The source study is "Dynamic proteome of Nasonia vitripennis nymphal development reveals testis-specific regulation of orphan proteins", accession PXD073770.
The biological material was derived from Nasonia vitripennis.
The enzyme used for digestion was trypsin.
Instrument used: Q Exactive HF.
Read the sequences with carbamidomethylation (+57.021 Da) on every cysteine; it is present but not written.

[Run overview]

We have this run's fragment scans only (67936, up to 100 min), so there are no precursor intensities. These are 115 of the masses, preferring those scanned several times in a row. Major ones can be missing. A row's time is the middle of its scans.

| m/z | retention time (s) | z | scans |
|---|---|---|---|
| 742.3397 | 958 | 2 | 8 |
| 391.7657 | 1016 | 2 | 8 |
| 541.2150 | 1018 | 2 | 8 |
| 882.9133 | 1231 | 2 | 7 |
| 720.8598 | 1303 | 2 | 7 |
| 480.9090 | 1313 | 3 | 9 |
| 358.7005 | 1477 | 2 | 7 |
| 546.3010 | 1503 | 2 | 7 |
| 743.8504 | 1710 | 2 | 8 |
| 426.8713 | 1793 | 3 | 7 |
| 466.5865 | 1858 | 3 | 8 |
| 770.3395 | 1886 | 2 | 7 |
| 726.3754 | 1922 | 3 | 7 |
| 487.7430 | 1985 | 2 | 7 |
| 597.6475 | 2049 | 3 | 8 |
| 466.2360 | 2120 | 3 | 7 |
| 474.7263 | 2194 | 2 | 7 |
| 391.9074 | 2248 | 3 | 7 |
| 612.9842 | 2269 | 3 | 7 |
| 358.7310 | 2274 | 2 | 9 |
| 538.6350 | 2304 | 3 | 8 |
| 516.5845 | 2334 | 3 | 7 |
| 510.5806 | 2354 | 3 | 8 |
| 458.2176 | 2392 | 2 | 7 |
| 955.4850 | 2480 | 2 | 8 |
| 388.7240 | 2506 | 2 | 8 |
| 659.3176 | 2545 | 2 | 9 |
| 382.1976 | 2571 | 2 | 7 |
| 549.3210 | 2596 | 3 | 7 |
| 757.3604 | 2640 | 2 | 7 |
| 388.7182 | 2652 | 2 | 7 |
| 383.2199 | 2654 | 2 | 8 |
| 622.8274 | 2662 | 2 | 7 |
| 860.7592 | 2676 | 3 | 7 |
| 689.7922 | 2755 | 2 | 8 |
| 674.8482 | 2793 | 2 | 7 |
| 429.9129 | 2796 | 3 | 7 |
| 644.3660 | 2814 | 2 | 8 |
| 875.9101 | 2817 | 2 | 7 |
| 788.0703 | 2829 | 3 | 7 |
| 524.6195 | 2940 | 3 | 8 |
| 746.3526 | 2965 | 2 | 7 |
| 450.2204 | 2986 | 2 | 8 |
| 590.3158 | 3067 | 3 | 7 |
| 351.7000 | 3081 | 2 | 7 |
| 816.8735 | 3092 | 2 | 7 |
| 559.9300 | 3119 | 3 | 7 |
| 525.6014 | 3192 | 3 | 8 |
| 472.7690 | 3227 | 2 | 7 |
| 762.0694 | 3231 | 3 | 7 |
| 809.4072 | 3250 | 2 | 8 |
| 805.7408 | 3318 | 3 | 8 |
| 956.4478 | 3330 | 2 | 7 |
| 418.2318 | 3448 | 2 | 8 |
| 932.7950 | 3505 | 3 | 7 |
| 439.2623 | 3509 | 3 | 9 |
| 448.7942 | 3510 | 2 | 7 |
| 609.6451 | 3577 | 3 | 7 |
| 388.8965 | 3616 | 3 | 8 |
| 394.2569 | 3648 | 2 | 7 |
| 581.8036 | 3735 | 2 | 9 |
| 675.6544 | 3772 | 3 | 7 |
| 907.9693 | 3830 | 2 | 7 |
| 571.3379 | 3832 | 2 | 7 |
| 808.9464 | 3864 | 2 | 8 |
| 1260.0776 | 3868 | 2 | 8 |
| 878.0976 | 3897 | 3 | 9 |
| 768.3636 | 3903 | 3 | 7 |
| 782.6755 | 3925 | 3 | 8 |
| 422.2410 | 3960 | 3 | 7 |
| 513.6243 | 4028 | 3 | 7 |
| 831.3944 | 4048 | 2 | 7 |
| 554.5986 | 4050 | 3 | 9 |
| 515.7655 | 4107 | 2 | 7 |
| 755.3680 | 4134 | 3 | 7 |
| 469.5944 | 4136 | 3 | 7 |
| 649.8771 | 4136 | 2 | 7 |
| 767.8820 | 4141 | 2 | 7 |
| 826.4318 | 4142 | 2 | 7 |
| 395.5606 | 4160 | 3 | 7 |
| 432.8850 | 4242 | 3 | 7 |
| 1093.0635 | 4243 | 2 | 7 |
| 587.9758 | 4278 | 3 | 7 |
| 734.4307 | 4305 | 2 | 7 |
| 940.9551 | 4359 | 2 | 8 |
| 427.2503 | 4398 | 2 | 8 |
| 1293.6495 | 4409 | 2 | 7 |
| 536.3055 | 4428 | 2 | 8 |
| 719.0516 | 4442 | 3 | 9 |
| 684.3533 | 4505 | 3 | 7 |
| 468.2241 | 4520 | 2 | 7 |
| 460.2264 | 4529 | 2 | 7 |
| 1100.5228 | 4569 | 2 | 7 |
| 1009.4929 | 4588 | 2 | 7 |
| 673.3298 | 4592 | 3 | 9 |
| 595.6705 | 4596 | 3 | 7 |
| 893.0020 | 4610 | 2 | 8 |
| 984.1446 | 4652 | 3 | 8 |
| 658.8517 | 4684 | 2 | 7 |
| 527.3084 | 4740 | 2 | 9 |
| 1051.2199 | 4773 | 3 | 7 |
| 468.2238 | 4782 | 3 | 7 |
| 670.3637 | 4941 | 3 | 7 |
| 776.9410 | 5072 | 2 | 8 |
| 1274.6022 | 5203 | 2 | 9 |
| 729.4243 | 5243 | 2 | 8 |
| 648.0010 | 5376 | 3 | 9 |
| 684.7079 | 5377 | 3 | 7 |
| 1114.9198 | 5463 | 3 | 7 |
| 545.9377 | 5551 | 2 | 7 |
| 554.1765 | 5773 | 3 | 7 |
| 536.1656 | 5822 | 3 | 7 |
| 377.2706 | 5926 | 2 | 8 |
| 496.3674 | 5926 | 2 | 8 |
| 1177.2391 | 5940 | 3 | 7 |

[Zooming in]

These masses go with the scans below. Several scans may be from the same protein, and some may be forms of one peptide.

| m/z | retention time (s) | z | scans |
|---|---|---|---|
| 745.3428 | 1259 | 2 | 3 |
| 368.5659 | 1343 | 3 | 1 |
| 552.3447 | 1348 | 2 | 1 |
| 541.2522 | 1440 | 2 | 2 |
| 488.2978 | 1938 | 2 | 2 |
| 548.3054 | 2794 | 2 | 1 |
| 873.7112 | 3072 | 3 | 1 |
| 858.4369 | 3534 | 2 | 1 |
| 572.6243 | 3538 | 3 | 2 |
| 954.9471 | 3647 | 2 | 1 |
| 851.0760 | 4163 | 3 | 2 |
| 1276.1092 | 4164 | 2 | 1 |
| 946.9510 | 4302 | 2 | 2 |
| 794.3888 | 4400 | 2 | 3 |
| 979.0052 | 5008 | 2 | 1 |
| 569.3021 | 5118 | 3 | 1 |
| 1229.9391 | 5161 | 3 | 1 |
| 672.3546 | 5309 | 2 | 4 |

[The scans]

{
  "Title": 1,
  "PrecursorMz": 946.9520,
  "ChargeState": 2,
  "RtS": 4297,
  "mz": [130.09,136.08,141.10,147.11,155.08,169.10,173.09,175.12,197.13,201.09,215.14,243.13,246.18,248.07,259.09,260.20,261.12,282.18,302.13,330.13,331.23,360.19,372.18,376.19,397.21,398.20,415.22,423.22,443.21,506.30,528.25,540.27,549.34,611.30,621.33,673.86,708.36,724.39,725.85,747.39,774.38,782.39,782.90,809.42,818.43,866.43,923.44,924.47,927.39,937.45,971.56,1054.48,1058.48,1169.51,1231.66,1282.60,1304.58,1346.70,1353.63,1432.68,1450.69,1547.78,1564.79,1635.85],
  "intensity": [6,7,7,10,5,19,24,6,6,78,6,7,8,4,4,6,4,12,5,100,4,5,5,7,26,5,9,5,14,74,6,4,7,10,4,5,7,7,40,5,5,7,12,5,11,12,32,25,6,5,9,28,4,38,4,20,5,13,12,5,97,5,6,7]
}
Top candidate: AEELPALDMGGTSDPYVK
Estimated probability: 0.99
Source protein: C2 domain-containing protein (A0A7M7IM20)
Ions assigned: {"y1-NH3": 130.09, "Y immonium": 136.08, "internal-PA-CO": 141.10, "y1": 147.11, "internal-PA": 169.10, "a2": 173.09, "b2": 201.09, "internal-EL-CO": 215.14, "internal-EL": 243.13, "y2": 246.18, "internal-EE": 259.09, "internal-PY": 261.12, "internal-LPA": 282.18, "a3": 302.13, "b3": 330.13, "internal-PYV": 360.19, "internal-EEL": 372.18, "internal-PALD": 397.21, "a4": 415.22, "b4": 443.21, "y4": 506.30, "internal-PALDM": 528.25, "b5": 540.27, "b6": 611.30, "y6": 708.36, "b7": 724.39, "y14²⁺": 725.85, "y15²⁺": 782.39, "y8": 866.43, "y9": 923.44, "y10": 1054.48, "y11": 1169.51, "y12": 1282.60, "y13": 1353.63, "y14-H2O": 1432.68, "y14": 1450.69}

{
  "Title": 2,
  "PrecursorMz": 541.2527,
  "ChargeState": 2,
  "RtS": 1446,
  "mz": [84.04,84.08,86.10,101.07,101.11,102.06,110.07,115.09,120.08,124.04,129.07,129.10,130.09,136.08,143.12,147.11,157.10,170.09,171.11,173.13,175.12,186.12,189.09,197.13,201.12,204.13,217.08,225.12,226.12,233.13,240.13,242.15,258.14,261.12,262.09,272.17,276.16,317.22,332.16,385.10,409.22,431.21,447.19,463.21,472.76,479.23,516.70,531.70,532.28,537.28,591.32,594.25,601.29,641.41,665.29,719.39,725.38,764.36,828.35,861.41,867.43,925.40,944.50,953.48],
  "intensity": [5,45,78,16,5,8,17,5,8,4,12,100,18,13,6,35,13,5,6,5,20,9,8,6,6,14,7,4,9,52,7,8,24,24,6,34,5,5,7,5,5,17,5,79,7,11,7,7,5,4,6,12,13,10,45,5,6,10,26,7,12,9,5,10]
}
Top candidate: GVPYADAM(+15.99)NK
Estimated probability: 0.99
Source protein: C2 domain-containing protein (A0A7M7IM20)
Ions assigned: {"K-NH3 immonium": 84.08, "K immonium": 101.11, "a2": 129.10, "y1-NH3": 130.09, "Y immonium": 136.08, "y1": 147.11, "b2": 157.10, "internal-PYA": 332.16, "y8-CH4SO²⁺": 431.21, "internal-PYAD": 447.19, "y8²⁺": 463.21, "y4": 479.23, "y5": 594.25, "y6-CH4SO": 601.29, "y6": 665.29, "y7-CH4SO": 764.36, "y7": 828.35, "y8-CH4SO": 861.41, "y8": 925.40}

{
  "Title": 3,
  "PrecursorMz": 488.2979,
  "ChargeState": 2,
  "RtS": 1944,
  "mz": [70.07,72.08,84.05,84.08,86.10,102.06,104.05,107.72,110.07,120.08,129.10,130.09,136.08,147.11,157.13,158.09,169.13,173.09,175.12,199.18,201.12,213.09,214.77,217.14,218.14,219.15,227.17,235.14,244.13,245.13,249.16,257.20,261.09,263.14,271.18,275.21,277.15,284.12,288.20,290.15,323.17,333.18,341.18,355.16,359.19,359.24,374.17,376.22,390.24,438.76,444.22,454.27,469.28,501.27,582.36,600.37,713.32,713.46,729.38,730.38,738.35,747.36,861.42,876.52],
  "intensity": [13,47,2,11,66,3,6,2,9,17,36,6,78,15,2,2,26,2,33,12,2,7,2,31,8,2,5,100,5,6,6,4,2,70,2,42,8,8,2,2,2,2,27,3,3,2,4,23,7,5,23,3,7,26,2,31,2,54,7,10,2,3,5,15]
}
Top candidate: VYLLPDKK
Estimated probability: 0.99
Source protein: C2 domain-containing protein (A0A7M7IM20)
Ions assigned: {"P immonium": 70.07, "V immonium": 72.08, "K-NH3 immonium": 84.08, "L/I immonium": 86.10, "y1-H2O": 129.10, "y1-NH3": 130.09, "Y immonium": 136.08, "y1": 147.11, "internal-LL-CO": 199.18, "internal-PD": 213.09, "internal-LL": 227.17, "a2": 235.14, "internal-DK": 244.13, "b2-H2O": 245.13, "internal-YL-CO": 249.16, "y2-H2O": 257.20, "b2": 263.14, "y2": 275.21, "internal-YL": 277.15, "internal-PDK": 341.18, "b3": 376.22, "y3": 390.24, "y7²⁺": 438.76, "internal-LPDK": 454.27, "y4-H2O": 469.28, "y5-H2O": 582.36, "y5": 600.37, "y6": 713.46, "y7": 876.52}
Looks chimeric with: IMEVPADAK (2+), giving y3 333.18, b3 374.17, y5 501.27, y7 729.38

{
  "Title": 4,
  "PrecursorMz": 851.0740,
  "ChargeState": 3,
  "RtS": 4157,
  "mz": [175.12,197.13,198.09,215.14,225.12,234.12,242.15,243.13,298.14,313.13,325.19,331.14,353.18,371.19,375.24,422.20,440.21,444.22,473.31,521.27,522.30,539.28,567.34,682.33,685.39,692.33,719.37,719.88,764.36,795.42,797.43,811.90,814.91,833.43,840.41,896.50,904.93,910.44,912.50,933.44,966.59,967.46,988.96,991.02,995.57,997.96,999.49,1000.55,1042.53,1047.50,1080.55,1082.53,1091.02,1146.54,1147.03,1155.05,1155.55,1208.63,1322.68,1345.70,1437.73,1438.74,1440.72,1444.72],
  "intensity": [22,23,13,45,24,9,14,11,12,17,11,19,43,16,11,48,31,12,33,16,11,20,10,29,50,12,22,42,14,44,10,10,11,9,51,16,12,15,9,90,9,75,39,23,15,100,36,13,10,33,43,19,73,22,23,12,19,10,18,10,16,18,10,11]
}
Top candidate: ELQSVEGEGGQDNKLGDICFSLR
Estimated probability: 0.99
Source protein: C2 domain-containing protein (A0A7M7IM20)
Ions assigned: {"y1": 175.12, "a2": 215.14, "b2-H2O": 225.12, "internal-LQ": 242.15, "b2": 243.13, "b3-H2O": 353.18, "b3": 371.19, "y3": 375.24, "b4-H2O": 440.21, "y4": 522.30, "b5-H2O": 539.28, "y5": 682.33, "y6": 795.42, "y14²⁺": 811.90, "y15²⁺": 840.41, "y16²⁺": 904.93, "y7": 910.44, "y17²⁺": 933.44, "y8": 967.46, "y18-H2O²⁺": 988.96, "y18²⁺": 997.96, "y19²⁺": 1047.50, "y9": 1080.55, "y20²⁺": 1091.02, "y21-NH3²⁺": 1146.54, "y21²⁺": 1155.05, "y21²⁺ 13C": 1155.55, "y10": 1208.63, "y11": 1322.68, "y12": 1437.73, "y12 13C": 1438.74}
Looks chimeric with: GSWIKPGAVVIDCGINSIPDPTKK (3+), giving b3 331.14, y4 473.31, y6 685.39, b9 896.50, b14 1440.72

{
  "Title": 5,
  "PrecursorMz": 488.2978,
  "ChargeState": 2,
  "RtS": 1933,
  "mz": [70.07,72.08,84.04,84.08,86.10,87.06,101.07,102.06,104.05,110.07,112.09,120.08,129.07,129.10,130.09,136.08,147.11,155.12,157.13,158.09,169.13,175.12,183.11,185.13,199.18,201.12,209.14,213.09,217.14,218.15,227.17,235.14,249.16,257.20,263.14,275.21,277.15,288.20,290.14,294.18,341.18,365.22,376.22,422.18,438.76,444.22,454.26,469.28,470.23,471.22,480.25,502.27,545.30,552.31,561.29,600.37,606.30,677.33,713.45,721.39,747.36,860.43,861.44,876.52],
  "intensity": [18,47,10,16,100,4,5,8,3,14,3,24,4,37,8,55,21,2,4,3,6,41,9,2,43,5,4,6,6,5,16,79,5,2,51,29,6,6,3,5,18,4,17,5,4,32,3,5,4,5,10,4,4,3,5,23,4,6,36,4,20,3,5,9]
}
Same precursor as scan 3 and at about the same time. Recurring here: scan 3's b2, b3, y1, y2, y5, y6, y7 and y7²⁺.
Top candidate: VYLLPDKK
Estimated probability: 0.99
Source protein: C2 domain-containing protein (A0A7M7IM20)
Ions assigned: {"P immonium": 70.07, "V immonium": 72.08, "K-NH3 immonium": 84.08, "L/I immonium": 86.10, "y1-H2O": 129.10, "y1-NH3": 130.09, "Y immonium": 136.08, "y1": 147.11, "internal-LL-CO": 199.18, "internal-PD": 213.09, "internal-LL": 227.17, "a2": 235.14, "internal-YL-CO": 249.16, "y2-H2O": 257.20, "b2": 263.14, "y2": 275.21, "internal-YL": 277.15, "internal-PDK": 341.18, "b3": 376.22, "y7²⁺": 438.76, "y4-H2O": 469.28, "y5": 600.37, "y6": 713.45, "y7": 876.52}

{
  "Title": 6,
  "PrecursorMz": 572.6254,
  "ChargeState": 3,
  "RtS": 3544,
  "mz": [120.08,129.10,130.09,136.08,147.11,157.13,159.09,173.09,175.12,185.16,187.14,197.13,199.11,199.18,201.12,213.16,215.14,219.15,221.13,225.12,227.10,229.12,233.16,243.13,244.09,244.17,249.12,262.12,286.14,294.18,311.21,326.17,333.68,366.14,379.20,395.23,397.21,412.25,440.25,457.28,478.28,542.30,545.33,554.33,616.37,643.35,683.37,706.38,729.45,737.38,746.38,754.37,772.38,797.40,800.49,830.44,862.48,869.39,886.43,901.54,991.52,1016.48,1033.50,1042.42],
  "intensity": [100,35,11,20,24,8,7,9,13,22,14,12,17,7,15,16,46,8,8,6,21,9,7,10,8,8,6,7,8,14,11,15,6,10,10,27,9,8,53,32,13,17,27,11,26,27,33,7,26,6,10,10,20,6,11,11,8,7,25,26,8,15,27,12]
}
Top candidate: KTLNPEFNETFTFK
Estimated probability: 0.99
Source protein: C2 domain-containing protein (A0A7M7IM20)
Ions assigned: {"F immonium": 120.08, "y1-H2O": 129.10, "y1-NH3": 130.09, "y1": 147.11, "internal-TL-CO": 187.14, "internal-TL-H2O": 197.13, "internal-PE-CO": 199.11, "internal-TL": 215.14, "internal-TF-CO": 221.13, "internal-PE": 227.10, "internal-NE": 244.09, "internal-TF": 249.12, "internal-FN": 262.12, "y2": 294.18, "b6-NH3²⁺": 333.68, "y3": 395.23, "b4-NH3": 440.25, "b4": 457.28, "y4": 542.30, "b5": 554.33, "y5": 643.35, "b6": 683.37, "y6-H2O": 754.37, "y6": 772.38, "b7": 830.44, "y7": 886.43, "y8-NH3": 1016.48, "y8": 1033.50}

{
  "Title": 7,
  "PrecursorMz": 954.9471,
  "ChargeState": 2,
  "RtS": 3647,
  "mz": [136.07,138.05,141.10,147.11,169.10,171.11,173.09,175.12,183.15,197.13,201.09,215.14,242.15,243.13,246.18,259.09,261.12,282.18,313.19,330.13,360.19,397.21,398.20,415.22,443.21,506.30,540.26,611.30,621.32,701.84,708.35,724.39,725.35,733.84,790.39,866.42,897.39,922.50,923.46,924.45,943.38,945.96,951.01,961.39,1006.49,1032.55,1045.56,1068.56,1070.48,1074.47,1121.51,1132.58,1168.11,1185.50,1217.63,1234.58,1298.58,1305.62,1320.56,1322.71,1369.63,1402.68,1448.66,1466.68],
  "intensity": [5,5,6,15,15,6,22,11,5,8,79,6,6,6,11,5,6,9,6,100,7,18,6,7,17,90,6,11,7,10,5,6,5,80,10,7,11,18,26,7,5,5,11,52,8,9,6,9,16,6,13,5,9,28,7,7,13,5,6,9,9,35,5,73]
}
Against scan 1, the neutral mass is about 15.99 Da heavier. Recurring here: that scan's b5, b6, b7, y1, y2, y4, y6 and y8. Shifted by that mass: that scan's y10 to 1070.48, y11 to 1185.50, y12 to 1298.58, y13 to 1369.63, y14 to 1466.68.
Top candidate: AEELPALDM(+15.99)GGTSDPYVK
Estimated probability: 0.99
Source protein: C2 domain-containing protein (A0A7M7IM20)
Ions assigned: {"Y immonium": 136.07, "internal-PA-CO": 141.10, "y1": 147.11, "internal-PA": 169.10, "a2": 173.09, "b2": 201.09, "internal-EL-CO": 215.14, "internal-EL": 243.13, "y2": 246.18, "internal-EE": 259.09, "internal-PY": 261.12, "internal-LPA": 282.18, "b3": 330.13, "internal-PYV": 360.19, "internal-PALD": 397.21, "a4": 415.22, "b4": 443.21, "y4": 506.30, "b5": 540.26, "b6": 611.30, "y5": 621.32, "y14-CH4SO²⁺": 701.84, "y6": 708.35, "b7": 724.39, "y14²⁺": 733.84, "y15²⁺": 790.39, "y8": 866.42, "y10-CH4SO": 1006.49, "y10": 1070.48, "y11-CH4SO": 1121.51, "y11": 1185.50, "y12": 1298.58, "y13": 1369.63, "y14-CH4SO": 1402.68, "y14-H2O": 1448.66, "y14": 1466.68}

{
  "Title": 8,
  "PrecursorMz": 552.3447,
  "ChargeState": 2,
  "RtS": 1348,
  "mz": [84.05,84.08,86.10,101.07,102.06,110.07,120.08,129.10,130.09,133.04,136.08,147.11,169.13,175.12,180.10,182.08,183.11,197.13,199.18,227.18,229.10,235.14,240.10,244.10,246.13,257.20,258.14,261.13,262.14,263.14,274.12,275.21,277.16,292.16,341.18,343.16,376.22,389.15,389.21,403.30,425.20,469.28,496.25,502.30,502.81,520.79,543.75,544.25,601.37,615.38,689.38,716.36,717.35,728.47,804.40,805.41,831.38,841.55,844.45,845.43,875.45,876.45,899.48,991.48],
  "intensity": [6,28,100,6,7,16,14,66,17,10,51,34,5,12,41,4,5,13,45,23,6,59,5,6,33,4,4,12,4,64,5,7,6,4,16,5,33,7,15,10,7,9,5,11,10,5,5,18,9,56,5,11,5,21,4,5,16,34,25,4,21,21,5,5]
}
Relative to scan 3, the neutral mass is about 128.09 Da heavier. Shared peaks include that scan's b2, b3, y1 and y2. Shifted by that mass, divided by the ion's charge: that scan's y5 to 728.47 (y6 here), y6 to 841.55 (y7 here), y7²⁺ to 502.81 (y8²⁺ here).
Top candidate: VYLLPDKKK
Estimated probability: 0.99
Source protein: C2 domain-containing protein (A0A7M7IM20)
Ions assigned: {"K-NH3 immonium": 84.08, "L/I immonium": 86.10, "y1-H2O": 129.10, "y1-NH3": 130.09, "Y immonium": 136.08, "y1": 147.11, "internal-LL-CO": 199.18, "internal-LL": 227.18, "a2": 235.14, "y2-H2O": 257.20, "b2": 263.14, "y2": 275.21, "internal-YL": 277.16, "internal-PDK": 341.18, "b3": 376.22, "y3": 403.30, "internal-PDKK": 469.28, "y8²⁺": 502.81, "y5": 615.38, "y6": 728.47, "y7": 841.55}
Looks chimeric with: IM(+15.99)NEVINQK (2+), giving b2 261.13, y3 389.21, y4 502.30, y5 601.37, b6 716.36, y7 844.45, y8 991.48

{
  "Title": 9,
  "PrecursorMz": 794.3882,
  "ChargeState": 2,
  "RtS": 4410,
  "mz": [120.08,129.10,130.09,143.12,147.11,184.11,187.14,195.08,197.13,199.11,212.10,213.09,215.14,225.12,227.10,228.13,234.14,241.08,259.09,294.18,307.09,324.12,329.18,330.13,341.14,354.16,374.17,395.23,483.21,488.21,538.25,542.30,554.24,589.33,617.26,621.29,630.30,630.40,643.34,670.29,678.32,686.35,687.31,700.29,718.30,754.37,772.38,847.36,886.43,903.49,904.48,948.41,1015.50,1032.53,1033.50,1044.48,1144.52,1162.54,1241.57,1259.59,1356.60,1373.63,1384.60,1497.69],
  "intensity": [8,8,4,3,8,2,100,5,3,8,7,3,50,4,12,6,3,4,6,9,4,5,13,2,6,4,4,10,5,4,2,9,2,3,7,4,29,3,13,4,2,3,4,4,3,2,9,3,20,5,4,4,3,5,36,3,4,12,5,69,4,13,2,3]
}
Against scan 6, this peptide measures about 128.09 Da lighter. Shared peaks include scan 6's y1, y2, y3, y4, y5, y6, y7 and y8. Moved by the same mass: scan 6's b4 to 329.18 (b3 here).
Top candidate: TLNPEFNETFTFK
Estimated probability: 0.99
Source protein: C2 domain-containing protein (A0A7M7IM20)
Ions assigned: {"F immonium": 120.08, "y1-H2O": 129.10, "y1-NH3": 130.09, "y1": 147.11, "internal-NP-CO": 184.11, "a2": 187.14, "b2-H2O": 197.13, "internal-PE-CO": 199.11, "internal-NP": 212.10, "b2": 215.14, "internal-PE": 227.10, "internal-LN": 228.13, "y2": 294.18, "b3": 329.18, "internal-NPE": 341.14, "internal-PEF": 374.17, "y3": 395.23, "internal-NPEF": 488.21, "b5-NH3": 538.25, "y4": 542.30, "internal-PEFNE": 617.26, "y10-H2O²⁺": 621.29, "y10²⁺": 630.30, "y5": 643.34, "y11-H2O²⁺": 678.32, "y11²⁺": 687.31, "internal-PEFNET": 718.30, "y6-H2O": 754.37, "y6": 772.38, "y7": 886.43, "y8": 1033.50, "y9-H2O": 1144.52, "y9": 1162.54, "y10-H2O": 1241.57, "y10": 1259.59, "y11-NH3": 1356.60, "y11": 1373.63}

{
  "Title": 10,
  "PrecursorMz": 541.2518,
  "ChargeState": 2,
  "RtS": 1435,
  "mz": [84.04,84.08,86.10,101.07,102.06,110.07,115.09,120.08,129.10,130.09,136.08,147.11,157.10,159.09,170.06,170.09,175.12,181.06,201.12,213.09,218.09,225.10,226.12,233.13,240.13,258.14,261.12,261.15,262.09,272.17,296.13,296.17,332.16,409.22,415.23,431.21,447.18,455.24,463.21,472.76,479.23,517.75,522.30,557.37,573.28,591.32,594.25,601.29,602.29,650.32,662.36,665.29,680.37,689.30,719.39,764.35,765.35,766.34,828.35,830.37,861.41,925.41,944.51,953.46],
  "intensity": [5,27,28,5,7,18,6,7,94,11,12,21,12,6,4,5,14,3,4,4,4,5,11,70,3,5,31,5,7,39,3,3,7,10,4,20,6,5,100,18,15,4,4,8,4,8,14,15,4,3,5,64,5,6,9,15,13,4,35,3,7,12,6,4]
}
The same precursor as scan 2 and at about the same time. Recurring here: scan 2's b2, y1, y4, y5, y6, y7, y8 and y8²⁺.
Top candidate: GVPYADAM(+15.99)NK
Estimated probability: 0.99
Source protein: C2 domain-containing protein (A0A7M7IM20)
Ions assigned: {"K-NH3 immonium": 84.08, "a2": 129.10, "y1-NH3": 130.09, "Y immonium": 136.08, "y1": 147.11, "b2": 157.10, "internal-PY-CO": 233.13, "internal-PY": 261.12, "y2": 261.15, "internal-M(+15.99)N": 262.09, "internal-PYA": 332.16, "y4-CH4SO": 415.23, "y8-CH4SO²⁺": 431.21, "y8²⁺": 463.21, "y4": 479.23, "y5": 594.25, "y6-CH4SO": 601.29, "y6": 665.29, "y7-CH4SO": 764.35, "y7": 828.35, "y8-CH4SO": 861.41, "y8": 925.41}

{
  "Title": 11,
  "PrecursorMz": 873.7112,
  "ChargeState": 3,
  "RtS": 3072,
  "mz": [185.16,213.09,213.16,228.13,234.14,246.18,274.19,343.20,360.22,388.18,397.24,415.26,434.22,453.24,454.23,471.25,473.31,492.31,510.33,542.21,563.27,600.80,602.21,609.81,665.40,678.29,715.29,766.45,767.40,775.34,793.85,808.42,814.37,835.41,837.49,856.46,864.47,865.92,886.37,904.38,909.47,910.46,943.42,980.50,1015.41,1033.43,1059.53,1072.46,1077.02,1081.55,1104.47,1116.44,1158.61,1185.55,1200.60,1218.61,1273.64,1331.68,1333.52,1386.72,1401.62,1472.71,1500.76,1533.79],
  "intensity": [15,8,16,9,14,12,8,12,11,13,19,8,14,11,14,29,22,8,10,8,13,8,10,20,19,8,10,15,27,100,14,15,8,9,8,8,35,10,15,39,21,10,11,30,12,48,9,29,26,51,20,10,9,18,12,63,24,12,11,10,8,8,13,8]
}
Top candidate: DKVQPDMEELTDNAEEPDEAESK
Estimated probability: 0.99
Source protein: C2 domain-containing protein (A0A7M7IM20)
Ions assigned: {"internal-PD": 213.09, "internal-VQ": 228.13, "y2": 234.14, "b3": 343.20, "y7²⁺": 388.18, "y4": 434.22, "b4-H2O": 453.24, "b4-NH3": 454.23, "b4": 471.25, "internal-PDEAE": 542.21, "y5": 563.27, "internal-PDMEE": 602.21, "y6": 678.29, "y7": 775.34, "b14²⁺": 793.85, "b7": 814.37, "y8-H2O": 886.37, "y8": 904.38, "b8": 943.42, "y9-H2O": 1015.41, "y9": 1033.43, "b9": 1072.46, "y10": 1104.47, "b10": 1185.55, "b12": 1401.62}
Looks chimeric with: LVTTLHTATGYDLNVK (2+), giving b2 213.16, y2 246.18, y3 360.22, b4 415.26, y4 473.31, b6 665.40, y7 808.42, y8 909.47, y9 980.50, y10 1081.55, b11 1158.61, y11 1218.61, b12 1273.64, y12 1331.68, b13 1386.72, b14 1500.76, y14 1533.79

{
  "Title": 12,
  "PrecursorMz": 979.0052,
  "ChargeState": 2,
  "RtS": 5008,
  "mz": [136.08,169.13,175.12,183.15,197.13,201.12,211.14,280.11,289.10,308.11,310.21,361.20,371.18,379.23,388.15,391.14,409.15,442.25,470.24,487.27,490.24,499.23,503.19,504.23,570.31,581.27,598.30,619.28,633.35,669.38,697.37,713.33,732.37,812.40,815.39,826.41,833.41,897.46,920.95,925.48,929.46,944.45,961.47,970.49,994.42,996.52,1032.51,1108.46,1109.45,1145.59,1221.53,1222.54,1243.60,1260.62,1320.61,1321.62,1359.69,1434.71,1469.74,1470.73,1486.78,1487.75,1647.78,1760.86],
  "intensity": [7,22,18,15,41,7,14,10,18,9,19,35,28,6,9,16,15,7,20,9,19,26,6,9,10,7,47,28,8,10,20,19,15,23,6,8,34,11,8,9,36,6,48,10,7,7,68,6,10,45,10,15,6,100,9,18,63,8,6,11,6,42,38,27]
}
Top candidate: VPLCQVDLAQTIEEWR
Estimated probability: 0.90
Source protein: C2 domain-containing protein (A0A7M7IM20)
Ions assigned: {"a2": 169.13, "y1": 175.12, "internal-PL-CO": 183.15, "b2": 197.13, "internal-PL": 211.14, "internal-CQ": 289.10, "b3": 310.21, "y2": 361.20, "internal-PLC": 371.18, "a4": 442.25, "b4": 470.24, "y3": 490.24, "internal-PLCQ": 499.23, "internal-CQVD": 503.19, "a5": 570.31, "b5-NH3": 581.27, "b5": 598.30, "y4": 619.28, "a6": 669.38, "b6": 697.37, "internal-PLCQVD": 713.33, "y5": 732.37, "b7": 812.40, "y6": 833.41, "y15-NH3²⁺": 920.95, "b8": 925.48, "y15²⁺": 929.46, "y7-NH3": 944.45, "y7": 961.47, "prec-NH3²⁺": 970.49, "b9": 996.52, "y8": 1032.51, "y9": 1145.59, "y10-NH3": 1243.60, "y10": 1260.62, "y11": 1359.69, "y12-H2O": 1469.74, "y12-NH3": 1470.73, "y12": 1487.75, "y13": 1647.78, "y14": 1760.86}

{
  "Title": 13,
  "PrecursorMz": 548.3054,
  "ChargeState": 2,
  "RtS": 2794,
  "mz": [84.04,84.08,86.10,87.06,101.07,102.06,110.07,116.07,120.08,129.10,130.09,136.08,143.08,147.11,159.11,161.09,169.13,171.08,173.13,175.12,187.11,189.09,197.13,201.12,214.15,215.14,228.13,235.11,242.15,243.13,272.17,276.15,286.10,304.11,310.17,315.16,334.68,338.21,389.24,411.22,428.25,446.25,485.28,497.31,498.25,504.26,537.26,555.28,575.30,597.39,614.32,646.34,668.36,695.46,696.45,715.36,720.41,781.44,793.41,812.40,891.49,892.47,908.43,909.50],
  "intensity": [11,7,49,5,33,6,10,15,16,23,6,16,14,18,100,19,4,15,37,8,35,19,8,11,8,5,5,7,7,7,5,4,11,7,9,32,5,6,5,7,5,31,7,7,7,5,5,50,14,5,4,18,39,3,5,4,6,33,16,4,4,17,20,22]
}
Top candidate: SVQLLGSTYK
Estimated probability: 0.99
Source protein: C2 domain-containing protein (A0A7M7IM20)
Ions assigned: {"Q-NH3 immonium": 84.04, "K-NH3 immonium": 84.08, "L/I immonium": 86.10, "Q immonium": 101.07, "y1-H2O": 129.10, "y1-NH3": 130.09, "Y immonium": 136.08, "y1": 147.11, "a2": 159.11, "b2": 187.11, "internal-QL-CO": 214.15, "internal-VQ": 228.13, "internal-QL": 242.15, "y2": 310.17, "b3": 315.16, "y6²⁺": 334.68, "y3": 411.22, "b4": 428.25, "y8-H2O²⁺": 446.25, "y4": 498.25, "y5-H2O": 537.26, "y5": 555.28, "y6": 668.36, "y7": 781.44, "y8-H2O": 891.49, "y8-NH3": 892.47, "y8": 909.50}
Looks chimeric with: STDFAADLEK (2+), giving b2 189.09, y2 276.15, b3 304.11, y3 389.24, y4 504.26, y5 575.30, y6 646.34, y7 793.41, y8 908.43

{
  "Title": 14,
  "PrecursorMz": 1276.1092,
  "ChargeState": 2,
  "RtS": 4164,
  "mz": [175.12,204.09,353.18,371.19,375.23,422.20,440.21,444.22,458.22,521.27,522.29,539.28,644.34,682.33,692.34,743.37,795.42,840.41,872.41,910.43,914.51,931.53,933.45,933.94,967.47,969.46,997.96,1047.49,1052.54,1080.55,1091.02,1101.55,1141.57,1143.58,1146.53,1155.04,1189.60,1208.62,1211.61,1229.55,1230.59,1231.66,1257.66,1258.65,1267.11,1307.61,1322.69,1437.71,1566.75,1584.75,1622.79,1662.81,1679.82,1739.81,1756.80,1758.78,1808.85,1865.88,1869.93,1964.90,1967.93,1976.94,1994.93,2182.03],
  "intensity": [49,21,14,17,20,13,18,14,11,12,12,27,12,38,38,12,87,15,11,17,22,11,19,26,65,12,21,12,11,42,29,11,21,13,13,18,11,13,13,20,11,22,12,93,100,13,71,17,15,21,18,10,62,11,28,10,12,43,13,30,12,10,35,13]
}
Same neutral mass as scan 4, at another charge and at about the same time. Recurring here: scan 4's y11, y12, y15²⁺, y17²⁺, y18²⁺, y19²⁺, y20²⁺ and y21²⁺.
Top candidate: ELQSVEGEGGQDNKLGDICFSLR
Estimated probability: 0.99
Source protein: C2 domain-containing protein (A0A7M7IM20)
Ions assigned: {"y1": 175.12, "b3-H2O": 353.18, "b3": 371.19, "y3": 375.23, "b4-H2O": 440.21, "b4": 458.22, "y4": 522.29, "b5-H2O": 539.28, "y5": 682.33, "y6": 795.42, "y15²⁺": 840.41, "b8": 872.41, "y7": 910.43, "y17²⁺": 933.45, "y8": 967.47, "y18²⁺": 997.96, "y19²⁺": 1047.49, "y9": 1080.55, "y20²⁺": 1091.02, "y21-NH3²⁺": 1146.53, "y21²⁺": 1155.04, "prec-H2O²⁺": 1267.11, "y11": 1322.69, "y12": 1437.71, "b15-H2O": 1566.75, "b15": 1584.75, "y14": 1622.79, "y15-NH3": 1662.81, "y15": 1679.82, "b17": 1756.80, "y16": 1808.85, "y17": 1865.88, "y18": 1994.93}

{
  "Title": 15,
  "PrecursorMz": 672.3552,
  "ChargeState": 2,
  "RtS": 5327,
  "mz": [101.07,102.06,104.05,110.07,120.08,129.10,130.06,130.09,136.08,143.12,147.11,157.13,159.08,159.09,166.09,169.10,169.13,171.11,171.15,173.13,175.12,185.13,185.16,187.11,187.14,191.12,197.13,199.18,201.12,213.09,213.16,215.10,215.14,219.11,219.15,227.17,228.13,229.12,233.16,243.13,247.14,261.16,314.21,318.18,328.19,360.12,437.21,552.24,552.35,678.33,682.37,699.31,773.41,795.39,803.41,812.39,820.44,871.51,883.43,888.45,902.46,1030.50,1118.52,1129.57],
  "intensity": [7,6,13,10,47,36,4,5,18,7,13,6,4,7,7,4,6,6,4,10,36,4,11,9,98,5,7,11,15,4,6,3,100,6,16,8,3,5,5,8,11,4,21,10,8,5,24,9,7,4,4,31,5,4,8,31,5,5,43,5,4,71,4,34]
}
Top candidate: TLVFAIFDFDR
Estimated probability: 0.99
Source protein: C2 domain-containing protein (A0A7M7IM20)
Ions assigned: {"F immonium": 120.08, "internal-AI-CO": 157.13, "y1": 175.12, "internal-AI": 185.13, "internal-LV-CO": 185.16, "a2": 187.14, "internal-FA-CO": 191.12, "b2-H2O": 197.13, "internal-LV": 213.16, "b2": 215.14, "internal-FA": 219.11, "internal-VF-CO": 219.15, "internal-IF-CO": 233.16, "internal-VF": 247.14, "internal-IF": 261.16, "b3": 314.21, "internal-VFA": 318.18, "y3": 437.21, "y4": 552.24, "y5": 699.31, "y6": 812.39, "y7": 883.43, "y8": 1030.50, "y9": 1129.57}

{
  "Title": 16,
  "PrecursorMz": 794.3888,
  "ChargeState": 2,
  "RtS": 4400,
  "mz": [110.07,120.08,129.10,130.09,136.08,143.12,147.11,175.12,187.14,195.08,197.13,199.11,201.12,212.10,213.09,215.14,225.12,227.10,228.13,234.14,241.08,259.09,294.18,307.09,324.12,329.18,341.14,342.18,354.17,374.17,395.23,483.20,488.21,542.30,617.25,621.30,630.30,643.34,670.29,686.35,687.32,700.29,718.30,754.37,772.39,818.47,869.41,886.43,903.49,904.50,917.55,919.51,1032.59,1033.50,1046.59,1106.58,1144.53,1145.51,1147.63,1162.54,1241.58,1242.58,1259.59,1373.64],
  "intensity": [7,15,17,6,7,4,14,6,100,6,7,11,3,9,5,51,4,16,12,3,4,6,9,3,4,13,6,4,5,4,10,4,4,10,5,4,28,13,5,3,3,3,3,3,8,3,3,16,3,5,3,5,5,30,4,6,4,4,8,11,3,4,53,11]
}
The same precursor as scan 9 and at about the same time. Recurring here: scan 9's y6, y7, y8, y9, y10, y10²⁺, y11 and y11²⁺.
Top candidate: TLNPEFNETFTFK
Estimated probability: 0.99
Source protein: C2 domain-containing protein (A0A7M7IM20)
Ions assigned: {"F immonium": 120.08, "y1-H2O": 129.10, "y1-NH3": 130.09, "y1": 147.11, "a2": 187.14, "b2-H2O": 197.13, "internal-PE-CO": 199.11, "internal-NP": 212.10, "b2": 215.14, "internal-PE": 227.10, "internal-LN": 228.13, "y2": 294.18, "b3": 329.18, "internal-NPE": 341.14, "internal-PEF": 374.17, "y3": 395.23, "internal-NPEF": 488.21, "y4": 542.30, "internal-PEFNE": 617.25, "y10-H2O²⁺": 621.30, "y10²⁺": 630.30, "y5": 643.34, "y11²⁺": 687.32, "internal-PEFNET": 718.30, "y6-H2O": 754.37, "y6": 772.39, "y7-NH3": 869.41, "y7": 886.43, "y8": 1033.50, "y9-H2O": 1144.53, "y9-NH3": 1145.51, "y9": 1162.54, "y10-H2O": 1241.58, "y10-H2O 13C": 1242.58, "y10": 1259.59, "y11": 1373.64}

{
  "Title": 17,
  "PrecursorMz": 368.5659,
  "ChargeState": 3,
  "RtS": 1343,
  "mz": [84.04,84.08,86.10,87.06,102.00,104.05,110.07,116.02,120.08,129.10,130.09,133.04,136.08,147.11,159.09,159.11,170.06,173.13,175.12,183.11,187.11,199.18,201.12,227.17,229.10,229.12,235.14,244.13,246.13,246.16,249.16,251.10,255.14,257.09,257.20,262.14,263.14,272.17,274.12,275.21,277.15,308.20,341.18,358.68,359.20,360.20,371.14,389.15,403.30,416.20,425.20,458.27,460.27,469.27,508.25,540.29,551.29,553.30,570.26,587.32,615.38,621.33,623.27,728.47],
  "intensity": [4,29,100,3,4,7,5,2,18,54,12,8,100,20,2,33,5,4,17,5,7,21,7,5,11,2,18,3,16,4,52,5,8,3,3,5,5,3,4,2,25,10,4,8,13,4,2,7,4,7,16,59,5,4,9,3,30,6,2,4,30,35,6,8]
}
Same neutral mass as scan 8, at another charge and at about the same time. Recurring here: scan 8's b2, y1, y2, y3, y5 and y6.
Top candidate: VYLLPDKKK
Estimated probability: 0.99
Source protein: C2 domain-containing protein (A0A7M7IM20)
Ions assigned: {"K-NH3 immonium": 84.08, "L/I immonium": 86.10, "y1-H2O": 129.10, "y1-NH3": 130.09, "Y immonium": 136.08, "y1": 147.11, "a2": 235.14, "y2-H2O": 257.20, "b2": 263.14, "y2": 275.21, "y5²⁺": 308.20, "internal-PDK": 341.18, "y3": 403.30, "y5": 615.38, "y6": 728.47}

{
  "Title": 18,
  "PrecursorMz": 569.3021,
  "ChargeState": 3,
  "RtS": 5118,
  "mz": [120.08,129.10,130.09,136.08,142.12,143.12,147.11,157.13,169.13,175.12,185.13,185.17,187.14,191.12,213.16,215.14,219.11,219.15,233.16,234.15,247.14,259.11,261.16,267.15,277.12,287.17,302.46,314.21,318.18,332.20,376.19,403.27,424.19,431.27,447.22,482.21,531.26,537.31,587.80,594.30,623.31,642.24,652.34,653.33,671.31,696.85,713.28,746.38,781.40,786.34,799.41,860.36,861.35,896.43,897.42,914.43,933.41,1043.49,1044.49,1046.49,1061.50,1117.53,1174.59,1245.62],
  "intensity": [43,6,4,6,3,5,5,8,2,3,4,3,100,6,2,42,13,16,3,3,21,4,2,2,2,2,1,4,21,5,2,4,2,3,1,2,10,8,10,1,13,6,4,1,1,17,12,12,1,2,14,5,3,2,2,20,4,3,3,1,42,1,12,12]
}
Relative to scan 15, the neutral mass is about 362.19 Da heavier. Recurring here: that scan's b2 and b3. Shifted by that mass: that scan's y1 to 537.31 (y4 here), y3 to 799.41 (y6 here), y4 to 914.43 (y7 here), y5 to 1061.50 (y8 here), y6 to 1174.59 (y9 here).
Top candidate: TLVFAIFDFDRFSK
Estimated probability: 0.99
Source protein: C2 domain-containing protein (A0A7M7IM20)
Ions assigned: {"F immonium": 120.08, "y1-H2O": 129.10, "y1-NH3": 130.09, "y1": 147.11, "internal-AI-CO": 157.13, "internal-AI": 185.13, "internal-LV-CO": 185.17, "a2": 187.14, "internal-FA-CO": 191.12, "internal-LV": 213.16, "b2": 215.14, "internal-FA": 219.11, "internal-VF-CO": 219.15, "internal-IF-CO": 233.16, "y2": 234.15, "internal-VF": 247.14, "internal-IF": 261.16, "b3": 314.21, "internal-VFA": 318.18, "internal-FAI": 332.20, "internal-IFD": 376.19, "internal-LVFA": 431.27, "internal-AIFD": 447.22, "y8²⁺": 531.26, "y4": 537.31, "y9²⁺": 587.80, "y10²⁺": 623.31, "y5": 652.34, "y11²⁺": 696.85, "y12²⁺": 746.38, "y6-H2O": 781.40, "y6": 799.41, "y7-H2O": 896.43, "y7-NH3": 897.42, "y7": 914.43, "y8-H2O": 1043.49, "y8-NH3": 1044.49, "y8": 1061.50, "y9": 1174.59, "y10": 1245.62}

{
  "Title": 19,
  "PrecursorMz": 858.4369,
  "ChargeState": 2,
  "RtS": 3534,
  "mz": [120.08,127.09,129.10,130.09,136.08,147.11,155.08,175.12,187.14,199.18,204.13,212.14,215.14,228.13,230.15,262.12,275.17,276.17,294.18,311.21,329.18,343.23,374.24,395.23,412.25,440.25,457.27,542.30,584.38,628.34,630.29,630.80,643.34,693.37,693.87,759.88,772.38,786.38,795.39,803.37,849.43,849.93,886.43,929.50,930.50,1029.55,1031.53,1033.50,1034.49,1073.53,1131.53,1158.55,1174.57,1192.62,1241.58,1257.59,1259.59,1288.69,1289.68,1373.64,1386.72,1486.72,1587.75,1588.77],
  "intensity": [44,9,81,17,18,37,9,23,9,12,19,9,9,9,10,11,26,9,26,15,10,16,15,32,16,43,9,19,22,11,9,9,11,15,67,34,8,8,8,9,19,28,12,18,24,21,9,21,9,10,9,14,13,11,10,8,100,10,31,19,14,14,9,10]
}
The same neutral mass as scan 6, in a different charge state and at about the same time. Shared peaks include that scan's y1, y2, y3, y4, y5, y6, y7 and y8.
Top candidate: KTLNPEFNETFTFK
Estimated probability: 0.99
Source protein: C2 domain-containing protein (A0A7M7IM20)
Ions assigned: {"F immonium": 120.08, "y1-H2O": 129.10, "y1-NH3": 130.09, "y1": 147.11, "internal-TL-CO": 187.14, "b2-H2O": 212.14, "internal-TL": 215.14, "internal-LN": 228.13, "b2": 230.15, "internal-FN": 262.12, "y2-H2O": 276.17, "y2": 294.18, "b3": 343.23, "y3": 395.23, "b4-NH3": 440.25, "b4": 457.27, "y4": 542.30, "y10²⁺": 630.29, "y10²⁺ 13C": 630.80, "y5": 643.34, "y6": 772.38, "prec-H2O²⁺": 849.43, "prec-NH3²⁺": 849.93, "y7": 886.43, "y8": 1033.50, "b9": 1073.53, "b10": 1174.57, "y10-H2O": 1241.58, "y10": 1259.59, "y11": 1373.64, "y12": 1486.72, "y13": 1587.75}
Looks chimeric with: IGTGPPYVSEEPIVAGK (2+), giving y2 204.13, y3 275.17, b4 329.18, y4 374.24, y6 584.38, y9 929.50

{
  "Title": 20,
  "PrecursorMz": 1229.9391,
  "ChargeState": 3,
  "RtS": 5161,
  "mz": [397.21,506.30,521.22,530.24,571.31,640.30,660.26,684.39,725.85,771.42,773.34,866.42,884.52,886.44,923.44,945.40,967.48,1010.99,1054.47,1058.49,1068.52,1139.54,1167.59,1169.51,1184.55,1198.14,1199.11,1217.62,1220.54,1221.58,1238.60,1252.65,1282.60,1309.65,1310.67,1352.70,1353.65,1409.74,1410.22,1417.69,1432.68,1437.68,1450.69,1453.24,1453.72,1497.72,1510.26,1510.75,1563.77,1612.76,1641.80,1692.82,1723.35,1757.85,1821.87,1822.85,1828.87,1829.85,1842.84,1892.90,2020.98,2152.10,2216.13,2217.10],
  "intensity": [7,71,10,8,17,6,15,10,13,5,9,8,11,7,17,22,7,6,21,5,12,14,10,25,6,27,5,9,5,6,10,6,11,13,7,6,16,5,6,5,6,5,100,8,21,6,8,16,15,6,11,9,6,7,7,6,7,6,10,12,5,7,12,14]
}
Top candidate: LEYDFNSN(+0.98)SLAVTVIKAEELPALDMGGTSDPYVK
Estimated probability: 0.45
Lower-ranked matches: LEYDFN(+0.98)SNSLAVTVIKAEELPALDMGGTSDPYVK, probability 0.45
Source protein: C2 domain-containing protein (A0A7M7IM20)
Ions assigned, assuming the first: {"internal-PALD": 397.21, "y4": 506.30, "b4": 521.22, "y14²⁺": 725.85, "y8": 866.42, "y9": 923.44, "y19²⁺": 1010.99, "y22²⁺": 1167.59, "y11": 1169.51, "y24²⁺": 1252.65, "y12": 1282.60, "y26²⁺": 1352.70, "y13": 1353.65, "y27²⁺": 1410.22, "y14-H2O": 1432.68, "y14": 1450.69, "y28²⁺": 1453.72, "y29²⁺": 1510.75, "y15": 1563.77, "y31²⁺": 1641.80, "y16": 1692.82, "y32²⁺": 1723.35, "y17": 1821.87, "y18": 1892.90, "y19": 2020.98, "y21-NH3": 2216.13}

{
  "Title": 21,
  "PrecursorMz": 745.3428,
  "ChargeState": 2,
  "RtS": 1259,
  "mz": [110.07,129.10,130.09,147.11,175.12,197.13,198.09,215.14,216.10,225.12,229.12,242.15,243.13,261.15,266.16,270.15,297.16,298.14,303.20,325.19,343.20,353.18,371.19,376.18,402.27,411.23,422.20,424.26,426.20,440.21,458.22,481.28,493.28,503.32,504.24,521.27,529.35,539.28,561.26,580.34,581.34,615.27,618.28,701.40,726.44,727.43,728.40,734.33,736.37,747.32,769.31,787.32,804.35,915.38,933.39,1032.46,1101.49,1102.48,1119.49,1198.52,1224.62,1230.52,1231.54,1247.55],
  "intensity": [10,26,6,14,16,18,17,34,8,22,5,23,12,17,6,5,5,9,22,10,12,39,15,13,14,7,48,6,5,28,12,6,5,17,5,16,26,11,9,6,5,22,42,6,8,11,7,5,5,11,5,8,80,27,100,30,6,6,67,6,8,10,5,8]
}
Compared with scan 4, the neutral mass is about 1061.53 Da lighter. The peaks in common include that scan's b2 and b3. Moved by the same mass: that scan's y11 to 261.15 (y2 here).
Top candidate: ELQSVEGEGGQDNK
Estimated probability: 0.99
Source protein: C2 domain-containing protein (A0A7M7IM20)
Ions assigned: {"y1-H2O": 129.10, "y1-NH3": 130.09, "y1": 147.11, "internal-QS-H2O": 198.09, "a2": 215.14, "internal-QS": 216.10, "b2-H2O": 225.12, "internal-VE": 229.12, "internal-LQ": 242.15, "b2": 243.13, "y2": 261.15, "a3": 343.20, "b3-H2O": 353.18, "b3": 371.19, "y3": 376.18, "b4-H2O": 440.21, "b4": 458.22, "y4": 504.24, "b5-H2O": 539.28, "y5": 561.26, "y12-H2O²⁺": 615.27, "y6": 618.28, "y7": 747.32, "y8-NH3": 787.32, "y8": 804.35, "y9-H2O": 915.38, "y9": 933.39, "y10": 1032.46, "y11": 1119.49, "y12-NH3": 1230.52, "y12": 1247.55}

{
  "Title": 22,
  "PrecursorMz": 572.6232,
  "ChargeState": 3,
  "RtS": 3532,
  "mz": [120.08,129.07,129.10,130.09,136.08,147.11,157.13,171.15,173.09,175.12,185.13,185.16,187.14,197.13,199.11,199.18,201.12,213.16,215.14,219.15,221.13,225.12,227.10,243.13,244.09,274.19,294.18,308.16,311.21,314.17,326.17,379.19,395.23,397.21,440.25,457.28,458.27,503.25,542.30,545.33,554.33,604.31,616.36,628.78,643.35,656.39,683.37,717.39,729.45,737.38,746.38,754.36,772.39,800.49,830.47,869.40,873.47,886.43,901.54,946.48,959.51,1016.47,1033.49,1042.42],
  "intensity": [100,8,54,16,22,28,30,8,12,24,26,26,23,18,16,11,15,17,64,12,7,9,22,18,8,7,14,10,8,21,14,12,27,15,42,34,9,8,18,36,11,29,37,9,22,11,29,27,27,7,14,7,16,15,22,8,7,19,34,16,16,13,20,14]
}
Same precursor as scan 6 and at about the same time. Recurring here: that scan's y1, y2, y3, y4, y5, y6, y7 and y8.
Top candidate: KTLNPEFNETFTFK
Estimated probability: 0.90
Source protein: C2 domain-containing protein (A0A7M7IM20)
Ions assigned: {"F immonium": 120.08, "y1-H2O": 129.10, "y1-NH3": 130.09, "y1": 147.11, "y2": 294.18, "y3": 395.23, "b4-NH3": 440.25, "b4": 457.28, "y4": 542.30, "b5": 554.33, "y5": 643.35, "b6": 683.37, "y6": 772.39, "y7-NH3": 869.40, "y7": 886.43, "y8-NH3": 1016.47, "y8": 1033.49}

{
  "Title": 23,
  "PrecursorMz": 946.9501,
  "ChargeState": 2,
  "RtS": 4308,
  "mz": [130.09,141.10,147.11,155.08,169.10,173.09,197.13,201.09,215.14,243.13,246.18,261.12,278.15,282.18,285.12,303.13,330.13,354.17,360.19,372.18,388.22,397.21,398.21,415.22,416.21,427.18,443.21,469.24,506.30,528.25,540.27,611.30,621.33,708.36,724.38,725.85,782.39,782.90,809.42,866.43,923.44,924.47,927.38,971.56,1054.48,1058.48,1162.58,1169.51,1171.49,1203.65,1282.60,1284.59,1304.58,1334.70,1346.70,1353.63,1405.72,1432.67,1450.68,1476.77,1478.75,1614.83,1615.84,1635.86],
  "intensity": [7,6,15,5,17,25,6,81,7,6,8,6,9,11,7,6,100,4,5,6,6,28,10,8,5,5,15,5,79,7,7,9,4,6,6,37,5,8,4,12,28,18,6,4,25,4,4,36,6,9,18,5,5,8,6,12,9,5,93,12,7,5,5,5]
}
The same precursor as scan 1 and at about the same time. Shared peaks include scan 1's y9, y10, y11, y12, y13, y14, y14²⁺ and y15²⁺.
Top candidate: AEELPALDMGGTSDPYVK
Estimated probability: 0.99
Source protein: C2 domain-containing protein (A0A7M7IM20)
Ions assigned: {"y1-NH3": 130.09, "internal-PA-CO": 141.10, "y1": 147.11, "internal-PA": 169.10, "a2": 173.09, "b2": 201.09, "internal-EL-CO": 215.14, "internal-EL": 243.13, "y2": 246.18, "internal-PY": 261.12, "internal-LPA": 282.18, "b3": 330.13, "internal-EEL-H2O": 354.17, "internal-PYV": 360.19, "internal-EEL": 372.18, "internal-PALD": 397.21, "a4": 415.22, "b4": 443.21, "y4": 506.30, "internal-PALDM": 528.25, "b6": 611.30, "y5": 621.33, "y6": 708.36, "b7": 724.38, "y14²⁺": 725.85, "y15²⁺": 782.39, "y8": 866.43, "y9": 923.44, "y10": 1054.48, "y11": 1169.51, "y12": 1282.60, "y13": 1353.63, "y14-H2O": 1432.67, "y14": 1450.68}
Looks chimeric with: SGTGIAAMSVMRPELIMK (2+), giving y2 278.15, b4 303.13, b5 416.21, y10 1203.65, y11 1334.70, y12 1405.72, y13 1476.77, b16 1614.83

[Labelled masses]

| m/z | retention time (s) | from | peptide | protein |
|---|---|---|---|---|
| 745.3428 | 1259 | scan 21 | ELQSVEGEGGQDNK | C2 domain-containing protein (A0A7M7IM20) |
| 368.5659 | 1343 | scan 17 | VYLLPDKKK | C2 domain-containing protein (A0A7M7IM20) |
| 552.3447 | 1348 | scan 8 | VYLLPDKKK | C2 domain-containing protein (A0A7M7IM20) |
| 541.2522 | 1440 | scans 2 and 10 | GVPYADAM(+15.99)NK | C2 domain-containing protein (A0A7M7IM20) |
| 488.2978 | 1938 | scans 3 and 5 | VYLLPDKK | C2 domain-containing protein (A0A7M7IM20) |
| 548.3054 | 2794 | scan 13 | SVQLLGSTYK | C2 domain-containing protein (A0A7M7IM20) |
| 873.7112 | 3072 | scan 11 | DKVQPDMEELTDNAEEPDEAESK | C2 domain-containing protein (A0A7M7IM20) |
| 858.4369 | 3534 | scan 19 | KTLNPEFNETFTFK | C2 domain-containing protein (A0A7M7IM20) |
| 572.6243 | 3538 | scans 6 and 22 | KTLNPEFNETFTFK | C2 domain-containing protein (A0A7M7IM20) |
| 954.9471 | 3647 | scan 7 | AEELPALDM(+15.99)GGTSDPYVK | C2 domain-containing protein (A0A7M7IM20) |
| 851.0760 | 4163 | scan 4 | ELQSVEGEGGQDNKLGDICFSLR | C2 domain-containing protein (A0A7M7IM20) |
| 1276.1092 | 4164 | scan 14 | ELQSVEGEGGQDNKLGDICFSLR | C2 domain-containing protein (A0A7M7IM20) |
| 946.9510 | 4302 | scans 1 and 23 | AEELPALDMGGTSDPYVK | C2 domain-containing protein (A0A7M7IM20) |
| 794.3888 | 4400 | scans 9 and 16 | TLNPEFNETFTFK | C2 domain-containing protein (A0A7M7IM20) |
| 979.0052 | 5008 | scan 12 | VPLCQVDLAQTIEEWR | C2 domain-containing protein (A0A7M7IM20) |
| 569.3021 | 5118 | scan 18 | TLVFAIFDFDRFSK | C2 domain-containing protein (A0A7M7IM20) |
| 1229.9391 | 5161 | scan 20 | LEYDFNSN(+0.98)SLAVTVIKAEELPALDMGGTSDPYVK (uncertain) | C2 domain-containing protein (A0A7M7IM20) |
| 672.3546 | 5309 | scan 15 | TLVFAIFDFDR | C2 domain-containing protein (A0A7M7IM20) |

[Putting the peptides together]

- Scans 1, 2, 3, 4, 5, 6, 7, 8, 9, 10, 11, 12, 13, 14, 15, 16, 17, 18, 19, 20, 21, 22 and 23: 14 peptides of C2 domain-containing protein (A0A7M7IM20). These scans cover residues 138-170, 183-225, 234-271 and 280-318 of its 454 residues.